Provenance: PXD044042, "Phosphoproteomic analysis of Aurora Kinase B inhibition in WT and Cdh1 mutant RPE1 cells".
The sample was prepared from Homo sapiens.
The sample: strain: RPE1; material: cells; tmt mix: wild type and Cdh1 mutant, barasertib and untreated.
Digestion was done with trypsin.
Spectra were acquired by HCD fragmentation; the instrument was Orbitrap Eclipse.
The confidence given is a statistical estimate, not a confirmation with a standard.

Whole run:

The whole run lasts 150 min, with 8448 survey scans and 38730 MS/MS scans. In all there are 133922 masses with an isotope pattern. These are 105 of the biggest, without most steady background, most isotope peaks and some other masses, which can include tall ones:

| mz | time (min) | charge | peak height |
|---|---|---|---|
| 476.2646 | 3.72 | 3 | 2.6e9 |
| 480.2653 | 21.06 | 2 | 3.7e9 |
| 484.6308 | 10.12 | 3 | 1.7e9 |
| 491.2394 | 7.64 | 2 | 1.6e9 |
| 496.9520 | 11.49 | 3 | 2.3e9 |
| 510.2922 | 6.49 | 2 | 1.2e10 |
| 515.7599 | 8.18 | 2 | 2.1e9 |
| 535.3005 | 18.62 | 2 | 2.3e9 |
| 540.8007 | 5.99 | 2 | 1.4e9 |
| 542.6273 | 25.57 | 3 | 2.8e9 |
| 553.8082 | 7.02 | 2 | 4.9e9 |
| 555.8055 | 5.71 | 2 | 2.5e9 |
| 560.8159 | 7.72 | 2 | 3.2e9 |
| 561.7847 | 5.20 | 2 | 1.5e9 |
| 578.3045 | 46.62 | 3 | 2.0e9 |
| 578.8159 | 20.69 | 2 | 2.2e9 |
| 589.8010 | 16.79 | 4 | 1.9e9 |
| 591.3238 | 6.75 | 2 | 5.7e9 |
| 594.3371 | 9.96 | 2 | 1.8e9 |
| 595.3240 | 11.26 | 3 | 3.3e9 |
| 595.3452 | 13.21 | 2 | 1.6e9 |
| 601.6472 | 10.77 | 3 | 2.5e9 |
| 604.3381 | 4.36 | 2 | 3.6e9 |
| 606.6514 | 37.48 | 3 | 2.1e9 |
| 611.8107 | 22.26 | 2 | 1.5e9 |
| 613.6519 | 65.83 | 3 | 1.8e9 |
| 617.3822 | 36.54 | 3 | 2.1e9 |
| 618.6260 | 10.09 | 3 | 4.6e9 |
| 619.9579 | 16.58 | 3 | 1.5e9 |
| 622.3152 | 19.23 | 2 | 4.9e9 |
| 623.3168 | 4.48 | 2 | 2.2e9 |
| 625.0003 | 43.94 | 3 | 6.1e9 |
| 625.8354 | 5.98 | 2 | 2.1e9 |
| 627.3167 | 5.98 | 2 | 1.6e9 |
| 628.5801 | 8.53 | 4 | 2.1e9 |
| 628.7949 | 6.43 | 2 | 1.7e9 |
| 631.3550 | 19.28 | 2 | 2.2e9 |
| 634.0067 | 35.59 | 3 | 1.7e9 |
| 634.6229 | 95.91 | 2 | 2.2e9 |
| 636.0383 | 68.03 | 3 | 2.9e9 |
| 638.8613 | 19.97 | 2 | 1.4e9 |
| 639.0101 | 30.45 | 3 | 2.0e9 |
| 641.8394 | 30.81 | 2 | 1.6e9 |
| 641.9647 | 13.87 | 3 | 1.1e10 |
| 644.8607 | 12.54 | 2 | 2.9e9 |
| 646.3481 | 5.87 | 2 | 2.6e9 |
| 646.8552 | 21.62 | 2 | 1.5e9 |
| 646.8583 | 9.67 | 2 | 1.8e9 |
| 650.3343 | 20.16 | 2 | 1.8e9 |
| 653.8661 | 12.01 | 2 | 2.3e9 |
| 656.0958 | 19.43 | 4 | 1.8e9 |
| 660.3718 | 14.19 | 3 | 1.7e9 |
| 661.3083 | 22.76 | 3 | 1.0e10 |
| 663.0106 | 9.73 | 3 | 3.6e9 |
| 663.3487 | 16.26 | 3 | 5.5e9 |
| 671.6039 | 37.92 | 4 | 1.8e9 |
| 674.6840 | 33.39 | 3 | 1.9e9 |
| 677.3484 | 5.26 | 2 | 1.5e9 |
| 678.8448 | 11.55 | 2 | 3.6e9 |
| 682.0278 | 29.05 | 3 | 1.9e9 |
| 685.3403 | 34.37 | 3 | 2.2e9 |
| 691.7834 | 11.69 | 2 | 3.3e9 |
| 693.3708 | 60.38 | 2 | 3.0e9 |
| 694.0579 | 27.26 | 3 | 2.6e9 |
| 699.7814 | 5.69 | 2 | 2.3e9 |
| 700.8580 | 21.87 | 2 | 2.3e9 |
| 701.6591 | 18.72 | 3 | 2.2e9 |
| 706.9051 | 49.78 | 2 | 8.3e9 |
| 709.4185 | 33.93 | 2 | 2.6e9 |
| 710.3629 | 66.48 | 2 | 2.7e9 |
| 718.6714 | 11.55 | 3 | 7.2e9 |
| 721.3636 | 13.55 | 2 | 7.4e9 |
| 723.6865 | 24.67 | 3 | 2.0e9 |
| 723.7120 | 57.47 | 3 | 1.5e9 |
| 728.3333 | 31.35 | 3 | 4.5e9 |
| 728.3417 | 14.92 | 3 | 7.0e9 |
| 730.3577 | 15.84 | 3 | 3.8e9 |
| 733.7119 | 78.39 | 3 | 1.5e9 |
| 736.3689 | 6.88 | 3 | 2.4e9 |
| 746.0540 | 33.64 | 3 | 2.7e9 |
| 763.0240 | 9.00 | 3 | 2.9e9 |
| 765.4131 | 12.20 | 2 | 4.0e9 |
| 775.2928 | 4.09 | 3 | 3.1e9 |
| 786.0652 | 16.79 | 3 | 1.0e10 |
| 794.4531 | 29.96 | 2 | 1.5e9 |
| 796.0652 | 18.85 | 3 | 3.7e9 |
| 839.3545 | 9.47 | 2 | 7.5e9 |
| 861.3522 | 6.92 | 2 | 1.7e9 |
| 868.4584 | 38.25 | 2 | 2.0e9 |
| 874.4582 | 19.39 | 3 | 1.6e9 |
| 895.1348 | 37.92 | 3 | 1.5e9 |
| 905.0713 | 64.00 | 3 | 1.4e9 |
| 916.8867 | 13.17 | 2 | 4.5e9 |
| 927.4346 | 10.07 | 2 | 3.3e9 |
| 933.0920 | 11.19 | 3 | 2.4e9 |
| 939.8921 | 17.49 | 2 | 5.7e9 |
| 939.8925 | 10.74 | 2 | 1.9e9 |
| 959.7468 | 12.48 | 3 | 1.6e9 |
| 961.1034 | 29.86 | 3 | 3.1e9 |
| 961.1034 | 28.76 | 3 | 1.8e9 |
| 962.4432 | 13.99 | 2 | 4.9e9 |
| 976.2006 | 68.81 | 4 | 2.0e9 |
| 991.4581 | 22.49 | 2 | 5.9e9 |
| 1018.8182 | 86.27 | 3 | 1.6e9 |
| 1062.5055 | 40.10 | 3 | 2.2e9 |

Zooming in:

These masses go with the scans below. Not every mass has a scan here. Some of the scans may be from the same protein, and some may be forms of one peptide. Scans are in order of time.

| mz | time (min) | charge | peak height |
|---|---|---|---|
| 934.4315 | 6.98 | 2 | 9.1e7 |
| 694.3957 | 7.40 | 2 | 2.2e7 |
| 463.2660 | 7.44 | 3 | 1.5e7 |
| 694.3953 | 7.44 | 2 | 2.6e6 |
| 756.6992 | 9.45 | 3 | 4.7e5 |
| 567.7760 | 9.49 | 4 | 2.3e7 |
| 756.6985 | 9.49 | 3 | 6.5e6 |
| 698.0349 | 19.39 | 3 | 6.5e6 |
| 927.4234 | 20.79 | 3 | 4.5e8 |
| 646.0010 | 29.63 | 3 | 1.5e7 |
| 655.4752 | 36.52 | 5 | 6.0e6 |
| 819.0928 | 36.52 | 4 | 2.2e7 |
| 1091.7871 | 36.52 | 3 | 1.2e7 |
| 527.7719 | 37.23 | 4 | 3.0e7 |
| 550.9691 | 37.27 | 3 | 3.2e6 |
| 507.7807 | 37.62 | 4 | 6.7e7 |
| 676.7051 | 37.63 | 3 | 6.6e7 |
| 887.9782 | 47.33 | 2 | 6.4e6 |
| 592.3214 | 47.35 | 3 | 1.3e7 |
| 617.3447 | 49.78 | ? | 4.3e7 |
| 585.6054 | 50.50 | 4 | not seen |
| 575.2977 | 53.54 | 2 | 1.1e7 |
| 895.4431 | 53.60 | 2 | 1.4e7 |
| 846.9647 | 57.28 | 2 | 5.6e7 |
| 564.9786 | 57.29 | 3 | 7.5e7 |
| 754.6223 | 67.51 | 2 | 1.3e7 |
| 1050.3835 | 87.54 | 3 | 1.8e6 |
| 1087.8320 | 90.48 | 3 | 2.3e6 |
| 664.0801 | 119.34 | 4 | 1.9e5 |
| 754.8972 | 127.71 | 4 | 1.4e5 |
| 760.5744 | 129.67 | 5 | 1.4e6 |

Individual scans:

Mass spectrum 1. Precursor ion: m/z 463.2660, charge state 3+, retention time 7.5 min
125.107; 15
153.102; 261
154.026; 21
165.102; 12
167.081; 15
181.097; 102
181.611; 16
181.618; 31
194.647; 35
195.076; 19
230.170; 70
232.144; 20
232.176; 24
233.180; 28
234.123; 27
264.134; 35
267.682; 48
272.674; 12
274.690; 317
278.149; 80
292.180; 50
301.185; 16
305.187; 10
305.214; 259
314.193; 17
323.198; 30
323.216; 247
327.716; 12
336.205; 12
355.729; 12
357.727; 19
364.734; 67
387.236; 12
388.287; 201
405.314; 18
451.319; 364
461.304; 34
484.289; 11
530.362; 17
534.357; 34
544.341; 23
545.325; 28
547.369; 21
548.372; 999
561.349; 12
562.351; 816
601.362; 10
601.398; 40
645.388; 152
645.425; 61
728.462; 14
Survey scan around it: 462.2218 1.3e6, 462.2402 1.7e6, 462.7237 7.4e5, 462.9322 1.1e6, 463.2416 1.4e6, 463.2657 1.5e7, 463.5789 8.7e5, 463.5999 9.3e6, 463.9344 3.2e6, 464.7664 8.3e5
Ions assigned:
451.32 → y1+ +K(+304.21)
548.37 → y2+ +P
274.69 → y2++
645.43 → y3+ +P
323.22 → y3++
530.36 → y2-H2O+
357.73 → y4-H3PO4++
645.39 → b4-H3PO4+
305.21 → tag ion
Peptide: (+304.21)-LSAS(+79.97)PPK(+304.21)
Certainty: 0.90
Lower-ranked matches: none

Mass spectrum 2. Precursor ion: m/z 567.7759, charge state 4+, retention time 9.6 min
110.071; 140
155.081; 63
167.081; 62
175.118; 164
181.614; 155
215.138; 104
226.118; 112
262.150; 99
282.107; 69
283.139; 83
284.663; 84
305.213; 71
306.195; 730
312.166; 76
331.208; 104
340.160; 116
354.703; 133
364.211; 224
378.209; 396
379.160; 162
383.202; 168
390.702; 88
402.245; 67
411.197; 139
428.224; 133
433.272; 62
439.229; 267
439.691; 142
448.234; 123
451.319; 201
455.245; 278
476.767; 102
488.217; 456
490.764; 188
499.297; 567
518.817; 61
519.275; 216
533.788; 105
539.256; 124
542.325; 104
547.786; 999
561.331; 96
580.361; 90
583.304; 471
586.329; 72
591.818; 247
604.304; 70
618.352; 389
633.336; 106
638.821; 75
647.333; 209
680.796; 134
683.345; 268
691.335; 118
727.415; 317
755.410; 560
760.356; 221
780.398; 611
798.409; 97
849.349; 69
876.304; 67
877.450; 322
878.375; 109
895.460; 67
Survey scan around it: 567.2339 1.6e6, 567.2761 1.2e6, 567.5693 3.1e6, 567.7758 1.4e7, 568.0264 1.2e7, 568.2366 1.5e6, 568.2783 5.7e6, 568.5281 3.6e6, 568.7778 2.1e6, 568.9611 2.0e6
Ions assigned:
175.12 → y1+ +R
331.21 → y3+ +GV
402.25 → y4+ +A
499.30 → y5+ +P
878.38 → y8+ +PDS(+79.97)
439.69 → y8++
488.22 → y9++ +P
433.27 → b2+ +(+304.21)-GA
561.33 → b4+ +GA
618.35 → b5+ +G
755.41 → b6+ +H
378.21 → b6++
455.25 → b8++ +PG
490.76 → b9++ +A
519.28 → b10++ +G
547.79 → b11++ +G
583.30 → b12++ +A
647.33 → b13++ +Q
284.66 → y6-H3PO4++
683.35 → y7-H3PO4+
780.40 → y8-H3PO4+
390.70 → y8-H3PO4++
877.45 → y9-H3PO4+
439.23 → y9-H3PO4++
638.82 → b13-NH3++
727.42 → a6+
155.08 → int PG
226.12 → int QP
283.14 → int PGAG
340.16 → int PGAGG
411.20 → int PGAGGA
110.07 → imm H
305.21 → tag ion
Peptide: (+304.21)-GAGAGHPGAGGAQPPDS(+79.97)PAGVR
Certainty: 0.99
Lower-ranked matches: none

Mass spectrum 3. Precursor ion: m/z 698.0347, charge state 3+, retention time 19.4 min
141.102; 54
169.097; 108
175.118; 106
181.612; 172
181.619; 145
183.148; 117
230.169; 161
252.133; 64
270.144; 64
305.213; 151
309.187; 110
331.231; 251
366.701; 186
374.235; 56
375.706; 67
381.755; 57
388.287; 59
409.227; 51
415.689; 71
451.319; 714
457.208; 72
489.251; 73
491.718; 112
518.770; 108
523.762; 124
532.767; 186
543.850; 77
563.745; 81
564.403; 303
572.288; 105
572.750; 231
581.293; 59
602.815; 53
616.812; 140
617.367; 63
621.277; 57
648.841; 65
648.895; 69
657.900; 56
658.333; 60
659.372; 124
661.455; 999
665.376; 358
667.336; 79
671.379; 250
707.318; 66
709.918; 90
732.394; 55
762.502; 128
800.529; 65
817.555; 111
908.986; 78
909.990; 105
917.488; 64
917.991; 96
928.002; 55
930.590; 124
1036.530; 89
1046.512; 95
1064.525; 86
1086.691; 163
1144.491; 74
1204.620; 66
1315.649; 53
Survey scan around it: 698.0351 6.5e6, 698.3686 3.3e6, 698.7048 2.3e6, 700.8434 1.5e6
Ions assigned:
451.32 → y1+ +K(+304.21)
564.40 → y2+ +L
661.46 → y3+ +P
331.23 → y3++
762.50 → y4+ +T
381.76 → y4++
930.59 → y6+ +PA
415.69 → b4++
617.37 → b3-H3PO4+
309.19 → b3-H3PO4++
732.39 → b4-H3PO4+
366.70 → b4-H3PO4++
457.21 → b5-H2O++
489.25 → b7-H3PO4++
1064.53 → b8-H3PO4+
1144.49 → b8-H2O+
532.77 → b8-H3PO4++
572.75 → b8-H2O++
581.29 → b9-H3PO4++
621.28 → b9-H2O++
616.81 → b10-H3PO4++
667.34 → b11-H3PO4++
707.32 → b11-H2O++
665.38 → parent-H3PO4+++
141.10 → int PA-CO
169.10 → int PA
252.13 → int PAT-H2O
270.14 → int PAT
305.21 → tag ion
Peptide: (+304.21)-RSS(+79.97)DTSGSPATPLK(+304.21)
Certainty: 0.60
Lower-ranked matches: (+304.21)-RS(+79.97)SDTSGSPATPLK(+304.21) (0.35)
The peaks do not settle the modification site.

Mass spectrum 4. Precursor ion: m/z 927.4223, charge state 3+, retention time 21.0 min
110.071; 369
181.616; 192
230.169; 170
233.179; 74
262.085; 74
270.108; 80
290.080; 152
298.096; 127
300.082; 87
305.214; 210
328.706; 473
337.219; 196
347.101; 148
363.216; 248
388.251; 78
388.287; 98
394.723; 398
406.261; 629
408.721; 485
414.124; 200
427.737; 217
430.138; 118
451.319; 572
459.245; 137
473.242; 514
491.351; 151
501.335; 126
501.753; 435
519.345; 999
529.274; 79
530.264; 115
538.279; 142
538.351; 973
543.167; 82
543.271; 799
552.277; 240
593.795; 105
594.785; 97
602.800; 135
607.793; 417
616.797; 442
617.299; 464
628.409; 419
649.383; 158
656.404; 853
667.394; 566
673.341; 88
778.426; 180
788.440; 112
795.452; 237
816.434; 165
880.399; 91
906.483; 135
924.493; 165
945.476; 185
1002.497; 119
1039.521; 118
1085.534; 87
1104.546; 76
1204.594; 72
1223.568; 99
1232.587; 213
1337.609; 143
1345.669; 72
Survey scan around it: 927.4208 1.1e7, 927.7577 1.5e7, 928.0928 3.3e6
Ions assigned:
451.32 → y1+ +K(+304.21)
538.35 → y2+ +S
667.39 → y3+ +E
795.45 → y4+ +Q
924.49 → y5+ +E
1039.52 → y6+ +D
406.26 → b1+ +(+304.21)-T
519.35 → b2+ +L
656.40 → b3+ +H
328.71 → b3++
816.43 → b4+ +C(+57.02)
408.72 → b4++
945.48 → b5+ +E
473.24 → b5++
1002.50 → b6+ +G
501.75 → b6++
552.28 → b7++ +T
1232.59 → b8+ +E
616.80 → b8++
1345.67 → b9+ +I
673.34 → b9++
649.38 → y3-H2O+
778.43 → y4-NH3+
906.48 → y5-H2O+
1223.57 → y8-H3PO4+
1337.61 → y9-H3PO4+
501.34 → b2-H2O+
1085.53 → b7-H2O+
543.27 → b7-H2O++
607.79 → b8-H2O++
491.35 → a2+
628.41 → a3+
788.44 → a4+
1204.59 → a8+
262.09 → int C(+57.02)E-CO
290.08 → int C(+57.02)E
298.10 → int HC(+57.02)
347.10 → int C(+57.02)EG
110.07 → imm H
305.21 → tag ion
617.30 → b8++ isotope
Peptide: (+304.21)-TLHC(+57.02)EGTEINS(+79.97)DDEQESK(+304.21)
Certainty: 0.99
Lower-ranked matches: none

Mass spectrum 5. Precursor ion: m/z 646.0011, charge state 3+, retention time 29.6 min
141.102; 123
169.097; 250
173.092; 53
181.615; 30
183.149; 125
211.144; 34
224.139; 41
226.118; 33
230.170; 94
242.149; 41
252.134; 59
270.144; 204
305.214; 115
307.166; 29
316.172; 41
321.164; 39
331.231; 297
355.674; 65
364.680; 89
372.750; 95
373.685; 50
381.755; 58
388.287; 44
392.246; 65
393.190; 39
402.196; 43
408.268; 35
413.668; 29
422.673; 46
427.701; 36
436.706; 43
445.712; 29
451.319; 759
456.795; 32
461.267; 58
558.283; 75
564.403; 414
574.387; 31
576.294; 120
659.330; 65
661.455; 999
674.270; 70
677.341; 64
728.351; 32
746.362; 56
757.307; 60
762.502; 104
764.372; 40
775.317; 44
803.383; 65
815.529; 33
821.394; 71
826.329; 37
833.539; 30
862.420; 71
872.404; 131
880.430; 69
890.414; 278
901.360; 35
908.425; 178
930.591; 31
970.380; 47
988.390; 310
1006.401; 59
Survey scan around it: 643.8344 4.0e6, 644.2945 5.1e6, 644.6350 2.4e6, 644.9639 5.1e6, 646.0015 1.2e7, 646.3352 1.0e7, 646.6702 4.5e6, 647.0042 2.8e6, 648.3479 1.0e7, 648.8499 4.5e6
Ions assigned:
451.32 → y1+ +K(+304.21)
564.40 → y2+ +L
661.46 → y3+ +P
331.23 → y3++
762.50 → y4+ +T
381.76 → y4++
833.54 → y5+ +A
930.59 → y6+ +P
392.25 → b1+ +(+304.21)-S
674.27 → b3+ +S(+79.97)D
775.32 → b4+ +T
1006.40 → b7+ +SGS
372.75 → y4-H2O++
815.53 → y5-H2O+
408.27 → y5-H2O++
456.80 → y6-H2O++
461.27 → b2-H3PO4+
576.29 → b3-H3PO4+
677.34 → b4-H3PO4+
757.31 → b4-H2O+
764.37 → b5-H3PO4+
821.39 → b6-H3PO4+
901.36 → b6-H2O+
908.43 → b7-H3PO4+
988.39 → b7-H2O+
141.10 → int PA-CO
169.10 → int PA
173.09 → int AT
183.15 → int PL-CO
211.14 → int PL
252.13 → int PAT-H2O
270.14 → int PAT
305.21 → tag ion
Peptide: (+304.21)-SS(+79.97)DTSGSPATPLK(+304.21)
Certainty: 0.98
Lower-ranked matches: none

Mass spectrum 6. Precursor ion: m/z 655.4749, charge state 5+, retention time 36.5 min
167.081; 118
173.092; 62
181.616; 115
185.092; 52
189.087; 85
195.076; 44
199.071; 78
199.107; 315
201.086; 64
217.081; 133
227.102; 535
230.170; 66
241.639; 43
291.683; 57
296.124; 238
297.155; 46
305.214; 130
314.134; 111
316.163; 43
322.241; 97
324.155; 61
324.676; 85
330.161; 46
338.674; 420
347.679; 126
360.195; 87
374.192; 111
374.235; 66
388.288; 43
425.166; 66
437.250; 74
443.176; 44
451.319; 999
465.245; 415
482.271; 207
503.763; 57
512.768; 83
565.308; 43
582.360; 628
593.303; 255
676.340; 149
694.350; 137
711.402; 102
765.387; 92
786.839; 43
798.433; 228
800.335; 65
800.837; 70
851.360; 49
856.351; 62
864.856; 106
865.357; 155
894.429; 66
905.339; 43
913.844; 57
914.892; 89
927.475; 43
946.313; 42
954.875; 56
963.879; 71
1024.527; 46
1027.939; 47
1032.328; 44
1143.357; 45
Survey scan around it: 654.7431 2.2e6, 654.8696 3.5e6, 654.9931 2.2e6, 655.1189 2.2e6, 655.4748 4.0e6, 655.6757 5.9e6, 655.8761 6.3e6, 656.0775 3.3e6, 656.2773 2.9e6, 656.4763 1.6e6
Ions assigned:
451.32 → y1+ +K(+304.21)
582.36 → y2+ +M
291.68 → y2++
711.40 → y3+ +E
798.43 → y4+ +S
927.48 → y5+ +E
1024.53 → y6+ +P
512.77 → y6++
465.25 → b1+ +(+304.21)-C(+57.02)
593.30 → b2+ +Q
694.35 → b3+ +T
765.39 → b4+ +A
894.43 → b5+ +E
503.76 → y6-H2O++
676.34 → b3-H2O+
913.84 → b13-H3PO4++
437.25 → a1+
565.31 → a2+
173.09 → int TA
189.09 → int ES-CO
199.07 → int ES-H2O
199.11 → int PE-CO
201.09 → int AE
217.08 → int ES
227.10 → int PE
296.12 → int PES-H2O
314.13 → int PES
324.16 → int PEP
443.18 → int EPES
305.21 → tag ion
Peptide: (+304.21)-C(+57.02)QTAEADS(+79.97)ES(+79.97)DHEVPEPESEMK(+304.21)
Certainty: 0.99
Lower-ranked matches: none

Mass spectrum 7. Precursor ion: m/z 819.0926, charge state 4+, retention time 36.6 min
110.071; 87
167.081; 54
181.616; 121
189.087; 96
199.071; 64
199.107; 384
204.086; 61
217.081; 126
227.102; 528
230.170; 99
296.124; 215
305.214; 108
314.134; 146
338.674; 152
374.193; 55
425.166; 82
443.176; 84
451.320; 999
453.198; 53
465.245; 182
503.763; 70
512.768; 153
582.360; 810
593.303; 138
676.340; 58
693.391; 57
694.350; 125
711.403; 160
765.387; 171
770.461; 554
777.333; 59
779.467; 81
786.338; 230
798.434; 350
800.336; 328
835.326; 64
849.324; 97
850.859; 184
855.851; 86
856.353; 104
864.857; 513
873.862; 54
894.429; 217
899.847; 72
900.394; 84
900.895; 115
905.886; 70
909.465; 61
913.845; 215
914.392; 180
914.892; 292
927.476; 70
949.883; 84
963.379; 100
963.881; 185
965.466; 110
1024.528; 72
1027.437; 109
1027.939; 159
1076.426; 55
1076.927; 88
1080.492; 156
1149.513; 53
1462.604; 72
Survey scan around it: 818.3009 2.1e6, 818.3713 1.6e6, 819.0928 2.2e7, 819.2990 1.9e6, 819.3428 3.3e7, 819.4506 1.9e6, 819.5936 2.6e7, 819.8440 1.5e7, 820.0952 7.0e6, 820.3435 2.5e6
Same neutral mass as scan 6, at another charge and at about the same time. Shared peaks include scan 6's b5+, y1+, y2+, y3+, y4+, y5+, y6+ and y6++.
Ions assigned:
451.32 → y1+ +K(+304.21)
582.36 → y2+ +M
711.40 → y3+ +E
798.43 → y4+ +S
927.48 → y5+ +E
1024.53 → y6+ +P
512.77 → y6++
465.25 → b1+ +(+304.21)-C(+57.02)
593.30 → b2+ +Q
694.35 → b3+ +T
765.39 → b4+ +A
894.43 → b5+ +E
965.47 → b6+ +A
1080.49 → b7+ +D
693.39 → y3-H2O+
909.47 → y5-H2O+
503.76 → y6-H2O++
676.34 → b3-H2O+
1149.51 → b8-H3PO4+
849.32 → b12-H3PO4++
913.85 → b13-H3PO4++
963.38 → b14-H3PO4++
1076.43 → b16-H3PO4++
189.09 → int ES-CO
199.07 → int ES-H2O
199.11 → int PE-CO
217.08 → int ES
227.10 → int PE
296.12 → int PES-H2O
314.13 → int PES
443.18 → int EPES
453.20 → int PEPE
110.07 → imm H
305.21 → tag ion
963.88 → b14-H3PO4++ isotope
1076.93 → b16-H3PO4++ isotope
Peptide: (+304.21)-C(+57.02)QTAEADS(+79.97)ES(+79.97)DHEVPEPESEMK(+304.21)
Certainty: 0.99
Lower-ranked matches: none

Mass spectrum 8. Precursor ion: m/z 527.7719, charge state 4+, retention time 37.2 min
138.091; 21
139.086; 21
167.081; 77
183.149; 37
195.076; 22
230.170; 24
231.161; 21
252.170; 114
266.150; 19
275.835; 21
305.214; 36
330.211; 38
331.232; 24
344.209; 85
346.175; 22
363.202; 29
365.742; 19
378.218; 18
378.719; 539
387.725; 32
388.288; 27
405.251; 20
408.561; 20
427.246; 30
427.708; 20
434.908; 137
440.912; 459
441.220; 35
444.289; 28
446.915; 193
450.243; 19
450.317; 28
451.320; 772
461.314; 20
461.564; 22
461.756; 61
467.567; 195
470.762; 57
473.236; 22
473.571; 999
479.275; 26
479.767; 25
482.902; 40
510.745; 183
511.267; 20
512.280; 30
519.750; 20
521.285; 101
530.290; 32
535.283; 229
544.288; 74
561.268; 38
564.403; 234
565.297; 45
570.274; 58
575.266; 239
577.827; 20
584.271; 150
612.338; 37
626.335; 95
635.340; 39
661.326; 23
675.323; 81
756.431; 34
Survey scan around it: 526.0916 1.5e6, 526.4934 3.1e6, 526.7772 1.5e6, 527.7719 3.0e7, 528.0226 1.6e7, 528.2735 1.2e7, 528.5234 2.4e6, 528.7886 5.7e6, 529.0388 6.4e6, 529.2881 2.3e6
Ions assigned:
451.32 → y1+ +K(+304.21)
564.40 → y2+ +I
331.23 → y3++ +P
461.31 → b1+ +(+304.21)-R
231.16 → b1++
344.21 → b3++ +PE
427.71 → b4++ +S(+79.97)
519.75 → b6++ +PS
584.27 → b7++ +E
365.74 → y4-H3PO4++
756.43 → b4-H3PO4+
378.72 → b4-H3PO4++
427.25 → b5-H3PO4++
470.76 → b6-H3PO4++
510.75 → b6-H2O++
535.28 → b7-H3PO4++
575.27 → b7-H2O++
675.32 → b9-H3PO4++
305.21 → tag ion
Peptide: (+304.21)-RPES(+79.97)PSEIS(+79.97)PIK(+304.21)
Certainty: 0.99
Lower-ranked matches: none

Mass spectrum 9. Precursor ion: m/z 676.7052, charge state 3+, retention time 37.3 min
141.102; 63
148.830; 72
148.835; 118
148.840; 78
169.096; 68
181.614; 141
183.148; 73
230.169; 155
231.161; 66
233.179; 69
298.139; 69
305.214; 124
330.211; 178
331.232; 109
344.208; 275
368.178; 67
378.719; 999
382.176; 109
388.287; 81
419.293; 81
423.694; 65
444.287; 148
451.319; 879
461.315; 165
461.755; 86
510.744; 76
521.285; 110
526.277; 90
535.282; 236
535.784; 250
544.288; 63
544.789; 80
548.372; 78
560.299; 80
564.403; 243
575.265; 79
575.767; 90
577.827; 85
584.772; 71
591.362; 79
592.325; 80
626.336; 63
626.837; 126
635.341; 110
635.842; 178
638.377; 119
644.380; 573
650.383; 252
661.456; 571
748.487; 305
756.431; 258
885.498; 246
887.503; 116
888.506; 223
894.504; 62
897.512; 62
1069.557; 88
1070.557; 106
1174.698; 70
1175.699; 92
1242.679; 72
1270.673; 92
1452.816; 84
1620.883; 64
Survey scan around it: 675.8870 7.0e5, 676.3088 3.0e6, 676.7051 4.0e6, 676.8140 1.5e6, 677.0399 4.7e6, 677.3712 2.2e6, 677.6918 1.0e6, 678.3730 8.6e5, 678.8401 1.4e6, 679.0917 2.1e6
Relative to scan 8, the neutral mass is about 79.96 Da lighter. Shared peaks include that scan's b1+, b1++, b3++, y1+, y2+ and y3++.
Ions assigned:
451.32 → y1+ +K(+304.21)
564.40 → y2+ +I
661.46 → y3+ +P
331.23 → y3++
748.49 → y4+ +S
1174.70 → y8+
461.32 → b1+ +(+304.21)-R
231.16 → b1++
344.21 → b3++ +PE
756.43 → b4-H3PO4+
378.72 → b4-H3PO4++
510.74 → b6-H2O++
1069.56 → b7-H3PO4+
535.28 → b7-H3PO4++
575.27 → b7-H2O++
635.34 → b9-H3PO4++
305.21 → tag ion
535.78 → b7-H3PO4++ isotope
575.77 → b7-H2O++ isotope
1070.56 → b7-H3PO4+ isotope
1175.70 → y8+ isotope
Peptide: (+304.21)-RPES(+79.97)PSEISPIK(+304.21)
Certainty: 0.99
Lower-ranked matches: none

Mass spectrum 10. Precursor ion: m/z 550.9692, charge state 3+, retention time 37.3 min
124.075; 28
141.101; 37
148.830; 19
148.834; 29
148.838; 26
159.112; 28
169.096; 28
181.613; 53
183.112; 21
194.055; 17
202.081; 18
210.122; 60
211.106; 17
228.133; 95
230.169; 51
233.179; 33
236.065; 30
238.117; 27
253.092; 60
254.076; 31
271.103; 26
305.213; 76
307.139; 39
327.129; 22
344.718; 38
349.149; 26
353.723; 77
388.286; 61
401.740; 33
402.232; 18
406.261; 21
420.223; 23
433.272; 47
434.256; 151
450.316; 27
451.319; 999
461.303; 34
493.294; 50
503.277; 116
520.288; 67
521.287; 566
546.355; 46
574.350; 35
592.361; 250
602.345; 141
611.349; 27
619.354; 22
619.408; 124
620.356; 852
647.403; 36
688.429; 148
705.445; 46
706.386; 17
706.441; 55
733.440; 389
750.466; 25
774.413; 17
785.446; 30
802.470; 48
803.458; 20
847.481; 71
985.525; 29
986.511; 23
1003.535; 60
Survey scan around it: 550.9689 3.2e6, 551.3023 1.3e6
Ions assigned:
451.32 → y1+ +K(+304.21)
434.26 → b1+ +(+304.21)-E
521.29 → b2+ +S
620.36 → b3+ +V
733.44 → b4+ +L
847.48 → b5+ +N
619.41 → y3-H3PO4+
706.44 → y4-H3PO4+
353.72 → y4-H3PO4++
503.28 → b2-H2O+
602.35 → b3-H2O+
1003.54 → b7-H3PO4+
406.26 → a1+
493.29 → a2+
592.36 → a3+
705.45 → a4+
202.08 → int NS
228.13 → int LN
305.21 → tag ion
Peptide: (+304.21)-ESVLNSS(+79.97)VK(+304.21)
Certainty: 0.90
Lower-ranked matches: (+304.21)-ESVLNS(+79.97)SVK(+304.21) (0.10)
The peaks do not settle the modification site.

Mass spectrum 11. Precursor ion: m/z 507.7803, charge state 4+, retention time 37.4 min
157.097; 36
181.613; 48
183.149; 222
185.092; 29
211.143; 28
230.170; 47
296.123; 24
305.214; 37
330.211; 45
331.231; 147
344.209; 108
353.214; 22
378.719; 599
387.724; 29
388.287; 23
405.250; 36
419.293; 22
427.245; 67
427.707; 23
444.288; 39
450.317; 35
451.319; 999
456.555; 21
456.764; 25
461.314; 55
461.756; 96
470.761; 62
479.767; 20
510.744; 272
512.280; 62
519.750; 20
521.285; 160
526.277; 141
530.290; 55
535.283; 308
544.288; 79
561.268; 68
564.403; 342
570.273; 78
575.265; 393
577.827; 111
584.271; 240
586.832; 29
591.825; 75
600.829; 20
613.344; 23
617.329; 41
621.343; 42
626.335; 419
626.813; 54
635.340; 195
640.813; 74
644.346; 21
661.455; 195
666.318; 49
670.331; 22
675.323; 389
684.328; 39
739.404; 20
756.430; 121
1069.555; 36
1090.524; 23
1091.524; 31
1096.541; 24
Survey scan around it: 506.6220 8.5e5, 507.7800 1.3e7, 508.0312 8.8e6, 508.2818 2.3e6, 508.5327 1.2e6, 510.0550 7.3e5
Same neutral mass as scan 9, at another charge and at about the same time. Shared peaks include that scan's b1+, b3++, y1+, y2+, y3+ and y3++.
Ions assigned:
451.32 → y1+ +K(+304.21)
564.40 → y2+ +I
661.46 → y3+ +P
331.23 → y3++
461.31 → b1+ +(+304.21)-R
344.21 → b3++ +PE
427.71 → b4++ +S(+79.97)
519.75 → b6++ +PS
584.27 → b7++ +E
640.81 → b8++ +I
684.33 → b9++ +S
756.43 → b4-H3PO4+
378.72 → b4-H3PO4++
427.25 → b5-H3PO4++
470.76 → b6-H3PO4++
510.74 → b6-H2O++
1069.56 → b7-H3PO4+
535.28 → b7-H3PO4++
575.27 → b7-H2O++
591.83 → b8-H3PO4++
635.34 → b9-H3PO4++
675.32 → b9-H2O++
157.10 → int PS-CO
183.15 → int PI-CO
185.09 → int PS
211.14 → int PI
305.21 → tag ion
Peptide: (+304.21)-RPES(+79.97)PSEISPIK(+304.21)
Certainty: 0.99
Lower-ranked matches: none

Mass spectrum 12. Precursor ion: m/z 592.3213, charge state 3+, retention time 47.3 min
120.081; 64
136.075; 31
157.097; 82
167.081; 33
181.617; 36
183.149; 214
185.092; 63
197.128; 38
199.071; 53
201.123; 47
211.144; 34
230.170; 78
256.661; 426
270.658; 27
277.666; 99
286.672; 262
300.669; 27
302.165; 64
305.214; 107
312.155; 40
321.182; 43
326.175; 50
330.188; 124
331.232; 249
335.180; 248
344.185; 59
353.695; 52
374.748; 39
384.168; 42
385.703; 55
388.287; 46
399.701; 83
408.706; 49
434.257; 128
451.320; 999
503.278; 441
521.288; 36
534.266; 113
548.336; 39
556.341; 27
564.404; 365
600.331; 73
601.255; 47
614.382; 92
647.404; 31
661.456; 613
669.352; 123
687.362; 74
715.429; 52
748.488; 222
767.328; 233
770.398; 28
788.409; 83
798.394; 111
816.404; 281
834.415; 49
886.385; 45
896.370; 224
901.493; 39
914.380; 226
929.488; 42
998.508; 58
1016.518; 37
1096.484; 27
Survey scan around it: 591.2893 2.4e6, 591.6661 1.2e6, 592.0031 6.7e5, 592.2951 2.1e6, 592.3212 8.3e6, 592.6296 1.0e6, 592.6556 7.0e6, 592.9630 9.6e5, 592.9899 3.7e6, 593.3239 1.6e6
Against scan 11, this peptide measures about 253.15 Da lighter. Shared peaks include that scan's y1+, y2+, y3+ and y3++.
Ions assigned:
451.32 → y1+ +K(+304.21)
564.40 → y2+ +I
661.46 → y3+ +P
331.23 → y3++
748.49 → y4+ +S
374.75 → y4++
434.26 → b1+ +(+304.21)-E
601.26 → b2+ +S(+79.97)
914.38 → b5+ +PSE
503.28 → b2-H3PO4+
600.33 → b3-H3PO4+
687.36 → b4-H3PO4+
767.33 → b4-H2O+
816.40 → b5-H3PO4+
896.37 → b5-H2O+
929.49 → b6-H3PO4+
1016.52 → b7-H3PO4+
1096.48 → b7-H2O+
886.39 → a5+
157.10 → int PS-CO
167.08 → int PS-H2O
183.15 → int PI-CO
185.09 → int PS
201.12 → int IS
211.14 → int PI
305.21 → tag ion
Peptide: (+304.21)-ES(+79.97)PSEISPIK(+304.21)
Certainty: 0.99
Lower-ranked matches: none

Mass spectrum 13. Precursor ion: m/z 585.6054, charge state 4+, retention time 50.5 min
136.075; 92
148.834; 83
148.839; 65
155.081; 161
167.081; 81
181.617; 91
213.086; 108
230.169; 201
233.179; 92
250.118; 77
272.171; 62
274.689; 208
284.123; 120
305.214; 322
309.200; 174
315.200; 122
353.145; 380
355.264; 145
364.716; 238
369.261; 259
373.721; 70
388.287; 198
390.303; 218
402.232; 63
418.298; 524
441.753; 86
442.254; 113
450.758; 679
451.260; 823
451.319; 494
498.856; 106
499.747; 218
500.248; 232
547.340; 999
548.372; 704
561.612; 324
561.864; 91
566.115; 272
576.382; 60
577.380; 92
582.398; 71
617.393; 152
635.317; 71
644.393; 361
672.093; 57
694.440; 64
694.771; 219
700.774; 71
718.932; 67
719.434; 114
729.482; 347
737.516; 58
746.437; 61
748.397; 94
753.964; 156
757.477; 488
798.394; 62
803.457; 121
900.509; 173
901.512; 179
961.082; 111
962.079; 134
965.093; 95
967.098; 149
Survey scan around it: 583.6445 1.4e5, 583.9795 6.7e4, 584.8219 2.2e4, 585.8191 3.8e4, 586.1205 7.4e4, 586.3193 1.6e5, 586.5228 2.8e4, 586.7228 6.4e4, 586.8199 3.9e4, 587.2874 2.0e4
Ions assigned: none
Peptide: unknown

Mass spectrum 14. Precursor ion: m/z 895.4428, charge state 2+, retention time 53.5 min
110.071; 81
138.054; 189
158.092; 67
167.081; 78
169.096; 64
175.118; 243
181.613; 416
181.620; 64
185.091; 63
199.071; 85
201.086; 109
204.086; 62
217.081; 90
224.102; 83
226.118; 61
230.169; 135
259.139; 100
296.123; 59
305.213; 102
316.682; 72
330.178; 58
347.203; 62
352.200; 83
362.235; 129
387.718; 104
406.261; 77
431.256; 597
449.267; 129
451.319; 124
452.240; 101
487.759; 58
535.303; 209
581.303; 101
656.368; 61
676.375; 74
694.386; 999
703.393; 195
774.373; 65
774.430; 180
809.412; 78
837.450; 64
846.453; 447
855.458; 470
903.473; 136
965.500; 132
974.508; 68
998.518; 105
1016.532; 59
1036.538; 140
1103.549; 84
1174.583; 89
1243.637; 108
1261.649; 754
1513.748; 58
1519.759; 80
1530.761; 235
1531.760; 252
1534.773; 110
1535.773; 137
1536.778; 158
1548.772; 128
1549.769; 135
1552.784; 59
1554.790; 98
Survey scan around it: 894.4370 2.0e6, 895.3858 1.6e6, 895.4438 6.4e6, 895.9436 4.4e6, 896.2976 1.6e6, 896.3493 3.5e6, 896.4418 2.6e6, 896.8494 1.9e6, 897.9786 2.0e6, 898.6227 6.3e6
Ions assigned:
175.12 → y1+ +R
347.20 → y3+ +AT
581.30 → y5+ +SF
694.39 → y6+ +L
809.41 → y7+ +D
965.50 → y9+ +GV
1036.54 → y10+ +A
1261.65 → y12+ +PQ
362.24 → b1+ +(+304.21)-G
158.09 → y1-NH3+
259.14 → y2-NH3+
330.18 → y3-NH3+
676.38 → y6-H2O+
1243.64 → y12-H2O+
431.26 → b2-H3PO4+
656.37 → b4-H3PO4+
998.52 → b8-H3PO4+
846.45 → parent-H3PO4++
226.12 → int PQ
305.21 → tag ion
Peptide: (+304.21)-GS(+79.97)PQAGVDLSFATR
Certainty: 0.99
Lower-ranked matches: none

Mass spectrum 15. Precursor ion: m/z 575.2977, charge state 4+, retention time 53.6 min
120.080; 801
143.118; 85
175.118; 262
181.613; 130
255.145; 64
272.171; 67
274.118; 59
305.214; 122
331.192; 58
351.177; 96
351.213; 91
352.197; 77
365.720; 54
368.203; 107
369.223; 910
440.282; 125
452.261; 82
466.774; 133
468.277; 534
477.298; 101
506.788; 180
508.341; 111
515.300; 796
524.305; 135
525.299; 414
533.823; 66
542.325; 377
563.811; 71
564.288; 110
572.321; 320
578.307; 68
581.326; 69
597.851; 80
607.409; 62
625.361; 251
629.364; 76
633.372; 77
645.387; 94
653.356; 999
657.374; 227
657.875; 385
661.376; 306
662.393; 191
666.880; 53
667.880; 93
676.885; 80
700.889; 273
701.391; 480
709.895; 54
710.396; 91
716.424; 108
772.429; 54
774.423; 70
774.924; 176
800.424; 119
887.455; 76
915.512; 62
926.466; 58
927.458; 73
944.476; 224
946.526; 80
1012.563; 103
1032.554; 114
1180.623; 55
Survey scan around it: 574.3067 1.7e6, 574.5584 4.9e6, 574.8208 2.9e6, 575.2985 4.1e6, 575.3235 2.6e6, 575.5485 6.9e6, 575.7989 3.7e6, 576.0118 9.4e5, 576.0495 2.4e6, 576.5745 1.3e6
Ions assigned:
175.12 → y1+ +R
272.17 → y2+ +P
369.22 → y3+ +P
564.29 → y10++
468.28 → b1+ +(+304.21)-Y
525.30 → b2+ +G
653.36 → b3+ +Q
800.42 → b4+ +F
887.46 → b5+ +S
944.48 → b6+ +G
255.15 → y2-NH3+
351.21 → y3-H2O+
352.20 → y3-NH3+
452.26 → y4-H3PO4+
662.39 → y6-H3PO4+
466.77 → y9-H3PO4++
515.30 → y10-H3PO4++
572.32 → y11-H3PO4++
657.37 → y13-H3PO4++
700.89 → y14-H3PO4++
774.42 → y15-H3PO4++
926.47 → b6-H2O+
927.46 → b6-NH3+
440.28 → a1+
625.36 → a3+
772.43 → a4+
368.20 → int PGGR
120.08 → imm F
305.21 → tag ion
Peptide: (+304.21)-YGQFSGLNPGGRPIT(+79.97)PPR
Certainty: 0.99
Lower-ranked matches: none

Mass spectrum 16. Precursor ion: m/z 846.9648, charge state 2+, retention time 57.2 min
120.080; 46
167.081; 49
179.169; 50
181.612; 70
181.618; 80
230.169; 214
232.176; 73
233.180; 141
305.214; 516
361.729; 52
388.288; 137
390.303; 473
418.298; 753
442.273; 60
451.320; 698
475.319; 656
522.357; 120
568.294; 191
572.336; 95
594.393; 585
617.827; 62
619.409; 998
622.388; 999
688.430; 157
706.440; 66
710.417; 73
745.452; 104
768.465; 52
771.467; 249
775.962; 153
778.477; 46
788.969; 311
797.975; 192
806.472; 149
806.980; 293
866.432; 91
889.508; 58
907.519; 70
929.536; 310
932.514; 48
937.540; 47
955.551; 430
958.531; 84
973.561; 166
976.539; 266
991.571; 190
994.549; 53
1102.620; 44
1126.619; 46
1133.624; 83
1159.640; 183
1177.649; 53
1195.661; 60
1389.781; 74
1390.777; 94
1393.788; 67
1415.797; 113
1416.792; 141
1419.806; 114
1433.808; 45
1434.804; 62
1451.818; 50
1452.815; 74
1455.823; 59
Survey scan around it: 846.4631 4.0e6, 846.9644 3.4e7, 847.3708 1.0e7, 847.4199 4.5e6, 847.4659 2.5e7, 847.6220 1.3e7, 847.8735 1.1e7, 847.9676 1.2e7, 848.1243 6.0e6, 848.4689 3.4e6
Ions assigned:
451.32 → y1+ +K(+304.21)
522.36 → y2+ +A
619.41 → y3+ +P
418.30 → b1+ +(+304.21)-I
475.32 → b2+ +G
622.39 → b3+ +F
806.47 → b5+ +PS
907.52 → b6+ +T
688.43 → y4-H3PO4+
973.56 → y7-H3PO4+
1177.65 → y9-H3PO4+
889.51 → b6-H2O+
976.54 → b7-H3PO4+
390.30 → a1+
594.39 → a3+
778.48 → a5+
797.98 → parent-H3PO4++
120.08 → imm F
305.21 → tag ion
Peptide: (+304.21)-IGFPSTS(+79.97)PAK(+304.21)
Certainty: 0.95
Lower-ranked matches: none

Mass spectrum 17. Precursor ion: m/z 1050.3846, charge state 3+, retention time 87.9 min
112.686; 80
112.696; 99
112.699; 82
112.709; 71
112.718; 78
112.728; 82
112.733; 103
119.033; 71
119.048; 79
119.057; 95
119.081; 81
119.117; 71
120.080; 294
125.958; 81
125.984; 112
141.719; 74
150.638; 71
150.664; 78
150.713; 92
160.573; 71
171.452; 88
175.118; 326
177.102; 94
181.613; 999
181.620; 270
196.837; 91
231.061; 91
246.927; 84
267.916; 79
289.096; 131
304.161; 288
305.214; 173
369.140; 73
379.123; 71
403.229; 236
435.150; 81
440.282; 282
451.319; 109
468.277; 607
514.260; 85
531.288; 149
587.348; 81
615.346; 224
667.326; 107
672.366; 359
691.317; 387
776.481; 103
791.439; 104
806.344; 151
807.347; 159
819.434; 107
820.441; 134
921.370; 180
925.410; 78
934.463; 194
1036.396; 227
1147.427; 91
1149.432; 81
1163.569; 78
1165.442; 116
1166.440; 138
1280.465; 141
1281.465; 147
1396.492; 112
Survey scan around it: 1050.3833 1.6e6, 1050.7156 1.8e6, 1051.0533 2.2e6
Ions assigned:
175.12 → y1+ +R
304.16 → y2+ +E
403.23 → y3+ +V
531.29 → y4+ +Q
691.32 → y5+ +C(+57.02)
806.34 → y6+ +D
921.37 → y7+ +D
1036.40 → y8+ +D
1165.44 → y9+ +E
1280.47 → y10+ +D
468.28 → b1+ +(+304.21)-Y
615.35 → b2+ +F
672.37 → b3+ +G
819.43 → b4+ +F
934.46 → b5+ +D
514.26 → y4-NH3+
1147.43 → y9-H2O+
440.28 → a1+
587.35 → a2+
791.44 → a4+
231.06 → int DD
289.10 → int C(+57.02)Q
435.15 → int GFDD
120.08 → imm F
305.21 → tag ion
1166.44 → y9+ isotope
1281.47 → y10+ isotope
Peptide: (+304.21)-YFGFDDLS(+79.97)ES(+79.97)EDDEDDDC(+57.02)QVER
Certainty: 0.99
Lower-ranked matches: none

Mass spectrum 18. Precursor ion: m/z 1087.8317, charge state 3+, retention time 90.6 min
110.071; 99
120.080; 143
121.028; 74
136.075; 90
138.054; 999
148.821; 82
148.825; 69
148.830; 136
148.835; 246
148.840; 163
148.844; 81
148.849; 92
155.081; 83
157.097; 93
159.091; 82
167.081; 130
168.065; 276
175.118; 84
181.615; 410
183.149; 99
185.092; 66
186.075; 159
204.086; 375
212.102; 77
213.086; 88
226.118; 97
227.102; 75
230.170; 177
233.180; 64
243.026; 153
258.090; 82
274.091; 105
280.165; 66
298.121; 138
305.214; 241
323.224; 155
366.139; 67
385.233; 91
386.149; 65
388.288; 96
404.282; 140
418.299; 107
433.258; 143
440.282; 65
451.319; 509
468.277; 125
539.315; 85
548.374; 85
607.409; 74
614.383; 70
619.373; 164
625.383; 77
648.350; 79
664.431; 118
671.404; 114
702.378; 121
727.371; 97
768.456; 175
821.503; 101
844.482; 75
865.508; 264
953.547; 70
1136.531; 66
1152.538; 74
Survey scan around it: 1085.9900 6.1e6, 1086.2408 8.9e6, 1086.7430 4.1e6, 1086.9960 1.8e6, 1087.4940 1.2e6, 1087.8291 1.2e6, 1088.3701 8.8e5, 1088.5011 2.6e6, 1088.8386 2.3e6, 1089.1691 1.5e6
Ions assigned:
451.32 → y1+ +K(+304.21)
625.38 → y3+ +SS
821.50 → y5+ +PV
1152.54 → y19++
404.28 → b1+ +(+304.21)-V
120.08 → imm F
305.21 → tag ion
Peptide: (+304.21)-VEEES(+79.97)TGDPFGFDSDDESLPVSSK(+304.21)
Certainty: 0.40
Lower-ranked matches: (+304.21)-VEEEST(+79.97)GDPFGFDSDDESLPVSSK(+304.21) (0.10)
The peaks do not settle the modification site.

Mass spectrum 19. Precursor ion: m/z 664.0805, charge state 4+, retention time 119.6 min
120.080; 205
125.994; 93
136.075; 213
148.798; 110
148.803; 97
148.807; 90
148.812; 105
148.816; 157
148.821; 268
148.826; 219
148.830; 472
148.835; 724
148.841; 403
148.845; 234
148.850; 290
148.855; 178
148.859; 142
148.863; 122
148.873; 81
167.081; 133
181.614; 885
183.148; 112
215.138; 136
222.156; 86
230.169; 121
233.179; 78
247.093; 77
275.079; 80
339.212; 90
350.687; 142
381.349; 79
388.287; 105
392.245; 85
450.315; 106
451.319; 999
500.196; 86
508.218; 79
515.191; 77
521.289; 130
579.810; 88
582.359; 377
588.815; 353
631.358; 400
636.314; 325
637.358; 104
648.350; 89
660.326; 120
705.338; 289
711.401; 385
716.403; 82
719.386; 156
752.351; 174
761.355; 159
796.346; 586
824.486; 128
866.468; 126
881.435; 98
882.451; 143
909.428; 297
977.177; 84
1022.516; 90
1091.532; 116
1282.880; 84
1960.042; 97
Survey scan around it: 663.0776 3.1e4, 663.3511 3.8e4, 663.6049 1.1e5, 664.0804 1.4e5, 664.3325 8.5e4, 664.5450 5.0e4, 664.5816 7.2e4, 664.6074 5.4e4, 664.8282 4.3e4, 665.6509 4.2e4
Ions assigned:
451.32 → y1+ +K(+304.21)
582.36 → y2+ +M
711.40 → y3+ +E
824.49 → y4+ +L
392.25 → b1+ +(+304.21)-S
521.29 → b2+ +E
636.31 → b3+ +D
796.35 → b4+ +C(+57.02)
909.43 → b5+ +I
1022.52 → b6+ +L
1091.53 → b7-H3PO4+
881.44 → a5+
Peptide: (+304.21)-SEDC(+57.02)ILS(+79.97)LDSDPLLEMK(+304.21)
Certainty: 0.90
Lower-ranked matches: (+304.21)-SEDC(+57.02)ILSLDS(+79.97)DPLLEMK(+304.21) (0.10)
The peaks do not settle the modification site.

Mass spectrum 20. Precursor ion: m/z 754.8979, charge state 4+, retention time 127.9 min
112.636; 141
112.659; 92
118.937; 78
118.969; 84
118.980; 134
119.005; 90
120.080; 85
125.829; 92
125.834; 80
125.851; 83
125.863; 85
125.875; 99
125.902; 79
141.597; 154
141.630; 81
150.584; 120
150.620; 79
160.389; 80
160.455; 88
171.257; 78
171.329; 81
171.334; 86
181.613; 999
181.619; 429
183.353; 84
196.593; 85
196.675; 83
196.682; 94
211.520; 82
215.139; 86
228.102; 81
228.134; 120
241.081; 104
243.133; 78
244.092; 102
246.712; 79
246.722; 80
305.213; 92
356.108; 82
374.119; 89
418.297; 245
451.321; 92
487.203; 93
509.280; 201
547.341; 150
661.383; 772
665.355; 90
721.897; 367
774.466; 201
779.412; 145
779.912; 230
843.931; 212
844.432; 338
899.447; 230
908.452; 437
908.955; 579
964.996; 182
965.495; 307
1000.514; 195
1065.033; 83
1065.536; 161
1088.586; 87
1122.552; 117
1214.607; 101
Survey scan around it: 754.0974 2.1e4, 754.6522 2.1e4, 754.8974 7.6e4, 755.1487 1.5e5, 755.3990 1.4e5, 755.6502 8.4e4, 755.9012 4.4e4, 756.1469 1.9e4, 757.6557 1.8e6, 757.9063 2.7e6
Ions assigned:
665.36 → y11++
721.90 → y12++ +I
779.41 → y13++ +D
843.93 → y14++ +E
908.45 → y15++ +E
965.00 → y16++ +I
1000.51 → y17++ +A
1065.03 → y18++ +E
418.30 → b1+ +(+304.21)-L
547.34 → b2+ +E
661.38 → b3+ +N
774.47 → b4+ +L
1088.59 → b7+ +NEA
899.45 → y7-NH3+
356.11 → int EED-H2O
374.12 → int EED
487.20 → int IEED
305.21 → tag ion
779.91 → y13++ isotope
844.43 → y14++ isotope
908.96 → y15++ isotope
965.50 → y16++ isotope
1065.54 → y18++ isotope
Peptide: (+304.21)-LENLNEAIEEDIVQSVLRPTNC(+57.02)R
Certainty: 0.99
Lower-ranked matches: none

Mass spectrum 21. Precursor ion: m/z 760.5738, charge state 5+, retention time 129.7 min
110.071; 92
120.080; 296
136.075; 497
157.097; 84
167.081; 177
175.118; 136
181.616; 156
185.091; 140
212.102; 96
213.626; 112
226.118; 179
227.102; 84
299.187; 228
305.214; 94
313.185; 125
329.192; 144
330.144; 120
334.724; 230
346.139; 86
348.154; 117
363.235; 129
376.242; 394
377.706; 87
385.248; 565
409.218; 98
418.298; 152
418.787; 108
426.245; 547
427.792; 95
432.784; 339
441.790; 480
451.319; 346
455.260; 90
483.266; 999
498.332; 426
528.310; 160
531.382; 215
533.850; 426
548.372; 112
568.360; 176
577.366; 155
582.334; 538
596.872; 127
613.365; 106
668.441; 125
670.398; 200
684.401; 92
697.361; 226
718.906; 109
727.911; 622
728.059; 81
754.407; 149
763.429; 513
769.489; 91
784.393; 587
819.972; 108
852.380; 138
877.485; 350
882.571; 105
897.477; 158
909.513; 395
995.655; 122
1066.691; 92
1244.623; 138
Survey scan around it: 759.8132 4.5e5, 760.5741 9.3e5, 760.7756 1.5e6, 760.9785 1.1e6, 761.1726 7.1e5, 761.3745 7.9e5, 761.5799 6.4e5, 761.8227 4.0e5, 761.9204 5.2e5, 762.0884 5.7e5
Ions assigned:
175.12 → y1+ +R
329.19 → y3+ +PG
426.25 → y4+ +P
213.63 → y4++
483.27 → y5+ +G
582.33 → y6+ +V
697.36 → y7+ +D
784.39 → y8+ +S
897.48 → y9+ +I
1244.62 → y12+ +PSY
418.30 → b1+ +(+304.21)-I
531.38 → b2+ +L
668.44 → b3+ +H
334.72 → b3++
769.49 → b4+ +T
385.25 → b4++
882.57 → b5+ +L
441.79 → b5++
995.66 → b6+ +L
498.33 → b6++
1066.69 → b7+ +A
533.85 → b7++
577.37 → b8++ +S
670.40 → b10++ +GE
727.91 → b11++ +D
763.43 → b12++ +A
819.97 → b13++ +L
877.49 → b14++ +D
409.22 → y4-NH3+
376.24 → b4-H2O++
432.78 → b5-H2O++
568.36 → b8-H2O++
596.87 → b9-H2O++
718.91 → b11-H2O++
157.10 → int VG
167.08 → int PS-H2O
185.09 → int PS
227.10 → int EP
330.14 → int PSY-H2O
348.15 → int PSY
110.07 → imm H
120.08 → imm F
136.08 → imm Y
305.21 → tag ion
Peptide: (+304.21)-ILHTLLASGEDALDFTQES(+79.97)EPSYISDVGPPGR
Certainty: 0.75
Lower-ranked matches: (+304.21)-ILHTLLASGEDALDFT(+79.97)QESEPSYISDVGPPGR (0.20)
The peaks do not settle the modification site.

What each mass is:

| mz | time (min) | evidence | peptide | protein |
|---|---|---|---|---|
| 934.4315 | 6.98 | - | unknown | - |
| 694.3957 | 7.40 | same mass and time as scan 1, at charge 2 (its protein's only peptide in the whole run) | (+304.21)-LSAS(+79.97)PPK(+304.21) | USP33 (rests on one peptide) |
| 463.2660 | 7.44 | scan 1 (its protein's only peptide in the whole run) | (+304.21)-LSAS(+79.97)PPK(+304.21) | USP33 (rests on one peptide) |
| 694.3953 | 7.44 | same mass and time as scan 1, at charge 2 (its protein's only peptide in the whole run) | (+304.21)-LSAS(+79.97)PPK(+304.21) | USP33 (rests on one peptide) |
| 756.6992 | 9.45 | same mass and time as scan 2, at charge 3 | (+304.21)-GAGAGHPGAGGAQPPDS(+79.97)PAGVR | SNTB1 |
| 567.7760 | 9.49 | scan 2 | (+304.21)-GAGAGHPGAGGAQPPDS(+79.97)PAGVR | SNTB1 |
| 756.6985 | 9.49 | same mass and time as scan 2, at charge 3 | (+304.21)-GAGAGHPGAGGAQPPDS(+79.97)PAGVR | SNTB1 |
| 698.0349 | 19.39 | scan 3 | (+304.21)-RSS(+79.97)DTSGSPATPLK(+304.21) (site uncertain) | APBB1IP |
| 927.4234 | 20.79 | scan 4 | (+304.21)-TLHC(+57.02)EGTEINS(+79.97)DDEQESK(+304.21) | NCAPG |
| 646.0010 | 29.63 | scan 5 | (+304.21)-SS(+79.97)DTSGSPATPLK(+304.21) | APBB1IP |
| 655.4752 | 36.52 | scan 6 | (+304.21)-C(+57.02)QTAEADS(+79.97)ES(+79.97)DHEVPEPESEMK(+304.21) | NCAPG |
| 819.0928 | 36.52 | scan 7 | (+304.21)-C(+57.02)QTAEADS(+79.97)ES(+79.97)DHEVPEPESEMK(+304.21) | NCAPG |
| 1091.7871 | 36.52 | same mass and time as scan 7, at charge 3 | (+304.21)-C(+57.02)QTAEADS(+79.97)ES(+79.97)DHEVPEPESEMK(+304.21) | NCAPG |
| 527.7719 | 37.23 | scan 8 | (+304.21)-RPES(+79.97)PSEIS(+79.97)PIK(+304.21) | WAPL |
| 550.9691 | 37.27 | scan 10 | (+304.21)-ESVLNSS(+79.97)VK(+304.21) (site uncertain) | CLIP2 |
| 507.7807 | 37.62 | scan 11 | (+304.21)-RPES(+79.97)PSEISPIK(+304.21) | WAPL |
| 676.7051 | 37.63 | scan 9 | (+304.21)-RPES(+79.97)PSEISPIK(+304.21) | WAPL |
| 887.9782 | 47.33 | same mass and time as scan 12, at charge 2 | (+304.21)-ES(+79.97)PSEISPIK(+304.21) | WAPL |
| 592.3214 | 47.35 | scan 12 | (+304.21)-ES(+79.97)PSEISPIK(+304.21) | WAPL |
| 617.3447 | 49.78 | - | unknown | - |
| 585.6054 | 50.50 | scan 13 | unknown | - |
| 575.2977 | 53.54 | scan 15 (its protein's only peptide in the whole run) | (+304.21)-YGQFSGLNPGGRPIT(+79.97)PPR | PPP1CA (rests on one peptide) |
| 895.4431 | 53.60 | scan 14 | (+304.21)-GS(+79.97)PQAGVDLSFATR | SNTB1 |
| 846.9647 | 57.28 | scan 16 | (+304.21)-IGFPSTS(+79.97)PAK(+304.21) | CLIP2 |
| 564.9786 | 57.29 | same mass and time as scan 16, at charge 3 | (+304.21)-IGFPSTS(+79.97)PAK(+304.21) | CLIP2 |
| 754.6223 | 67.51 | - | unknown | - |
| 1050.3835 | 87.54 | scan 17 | (+304.21)-YFGFDDLS(+79.97)ES(+79.97)EDDEDDDC(+57.02)QVER | WAPL |
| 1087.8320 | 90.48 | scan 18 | (+304.21)-VEEES(+79.97)TGDPFGFDSDDESLPVSSK(+304.21) (only a guess) | WAPL, if the peptide is right |
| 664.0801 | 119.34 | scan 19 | (+304.21)-SEDC(+57.02)ILS(+79.97)LDSDPLLEMK(+304.21) (site uncertain) | WAPL |
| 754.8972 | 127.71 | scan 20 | (+304.21)-LENLNEAIEEDIVQSVLRPTNC(+57.02)R | WAPL |
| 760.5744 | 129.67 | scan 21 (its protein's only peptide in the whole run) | (+304.21)-ILHTLLASGEDALDFTQES(+79.97)EPSYISDVGPPGR (site uncertain) | NUP93 (rests on one peptide) |

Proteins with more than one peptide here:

- Scans 2 and 14: 2 peptides of Beta-1-syntrophin (SNTB1, Q13884). These scans cover residues 71-92 and 388-401 of its 538 residues.
- Scans 3 and 5: 2 peptides of Amyloid beta A4 precursor protein-binding family B member 1-interacting protein (APBB1IP, Q7Z5R6). These scans cover residues 524-537 of its 666 residues.
- Scans 4, 6 and 7: 2 peptides of Condensin complex subunit 3 (NCAPG, Q9BPX3). These scans cover residues 664-681 and 966-987 of its 1015 residues.
- Scans 8, 9, 11, 12, 17, 19 and 20: 5 peptides of Wings apart-like protein homolog (WAPL, Q7Z5K2). These scans cover residues 218-229, 248-264, 272-294 and 452-473 of its 1190 residues. Scan 18 may belong here too.
- Scans 10 and 16: 2 peptides of CAP-Gly domain-containing linker protein 2 (CLIP2, Q9UDT6). These scans cover residues 189-197 and 288-297 of its 1046 residues.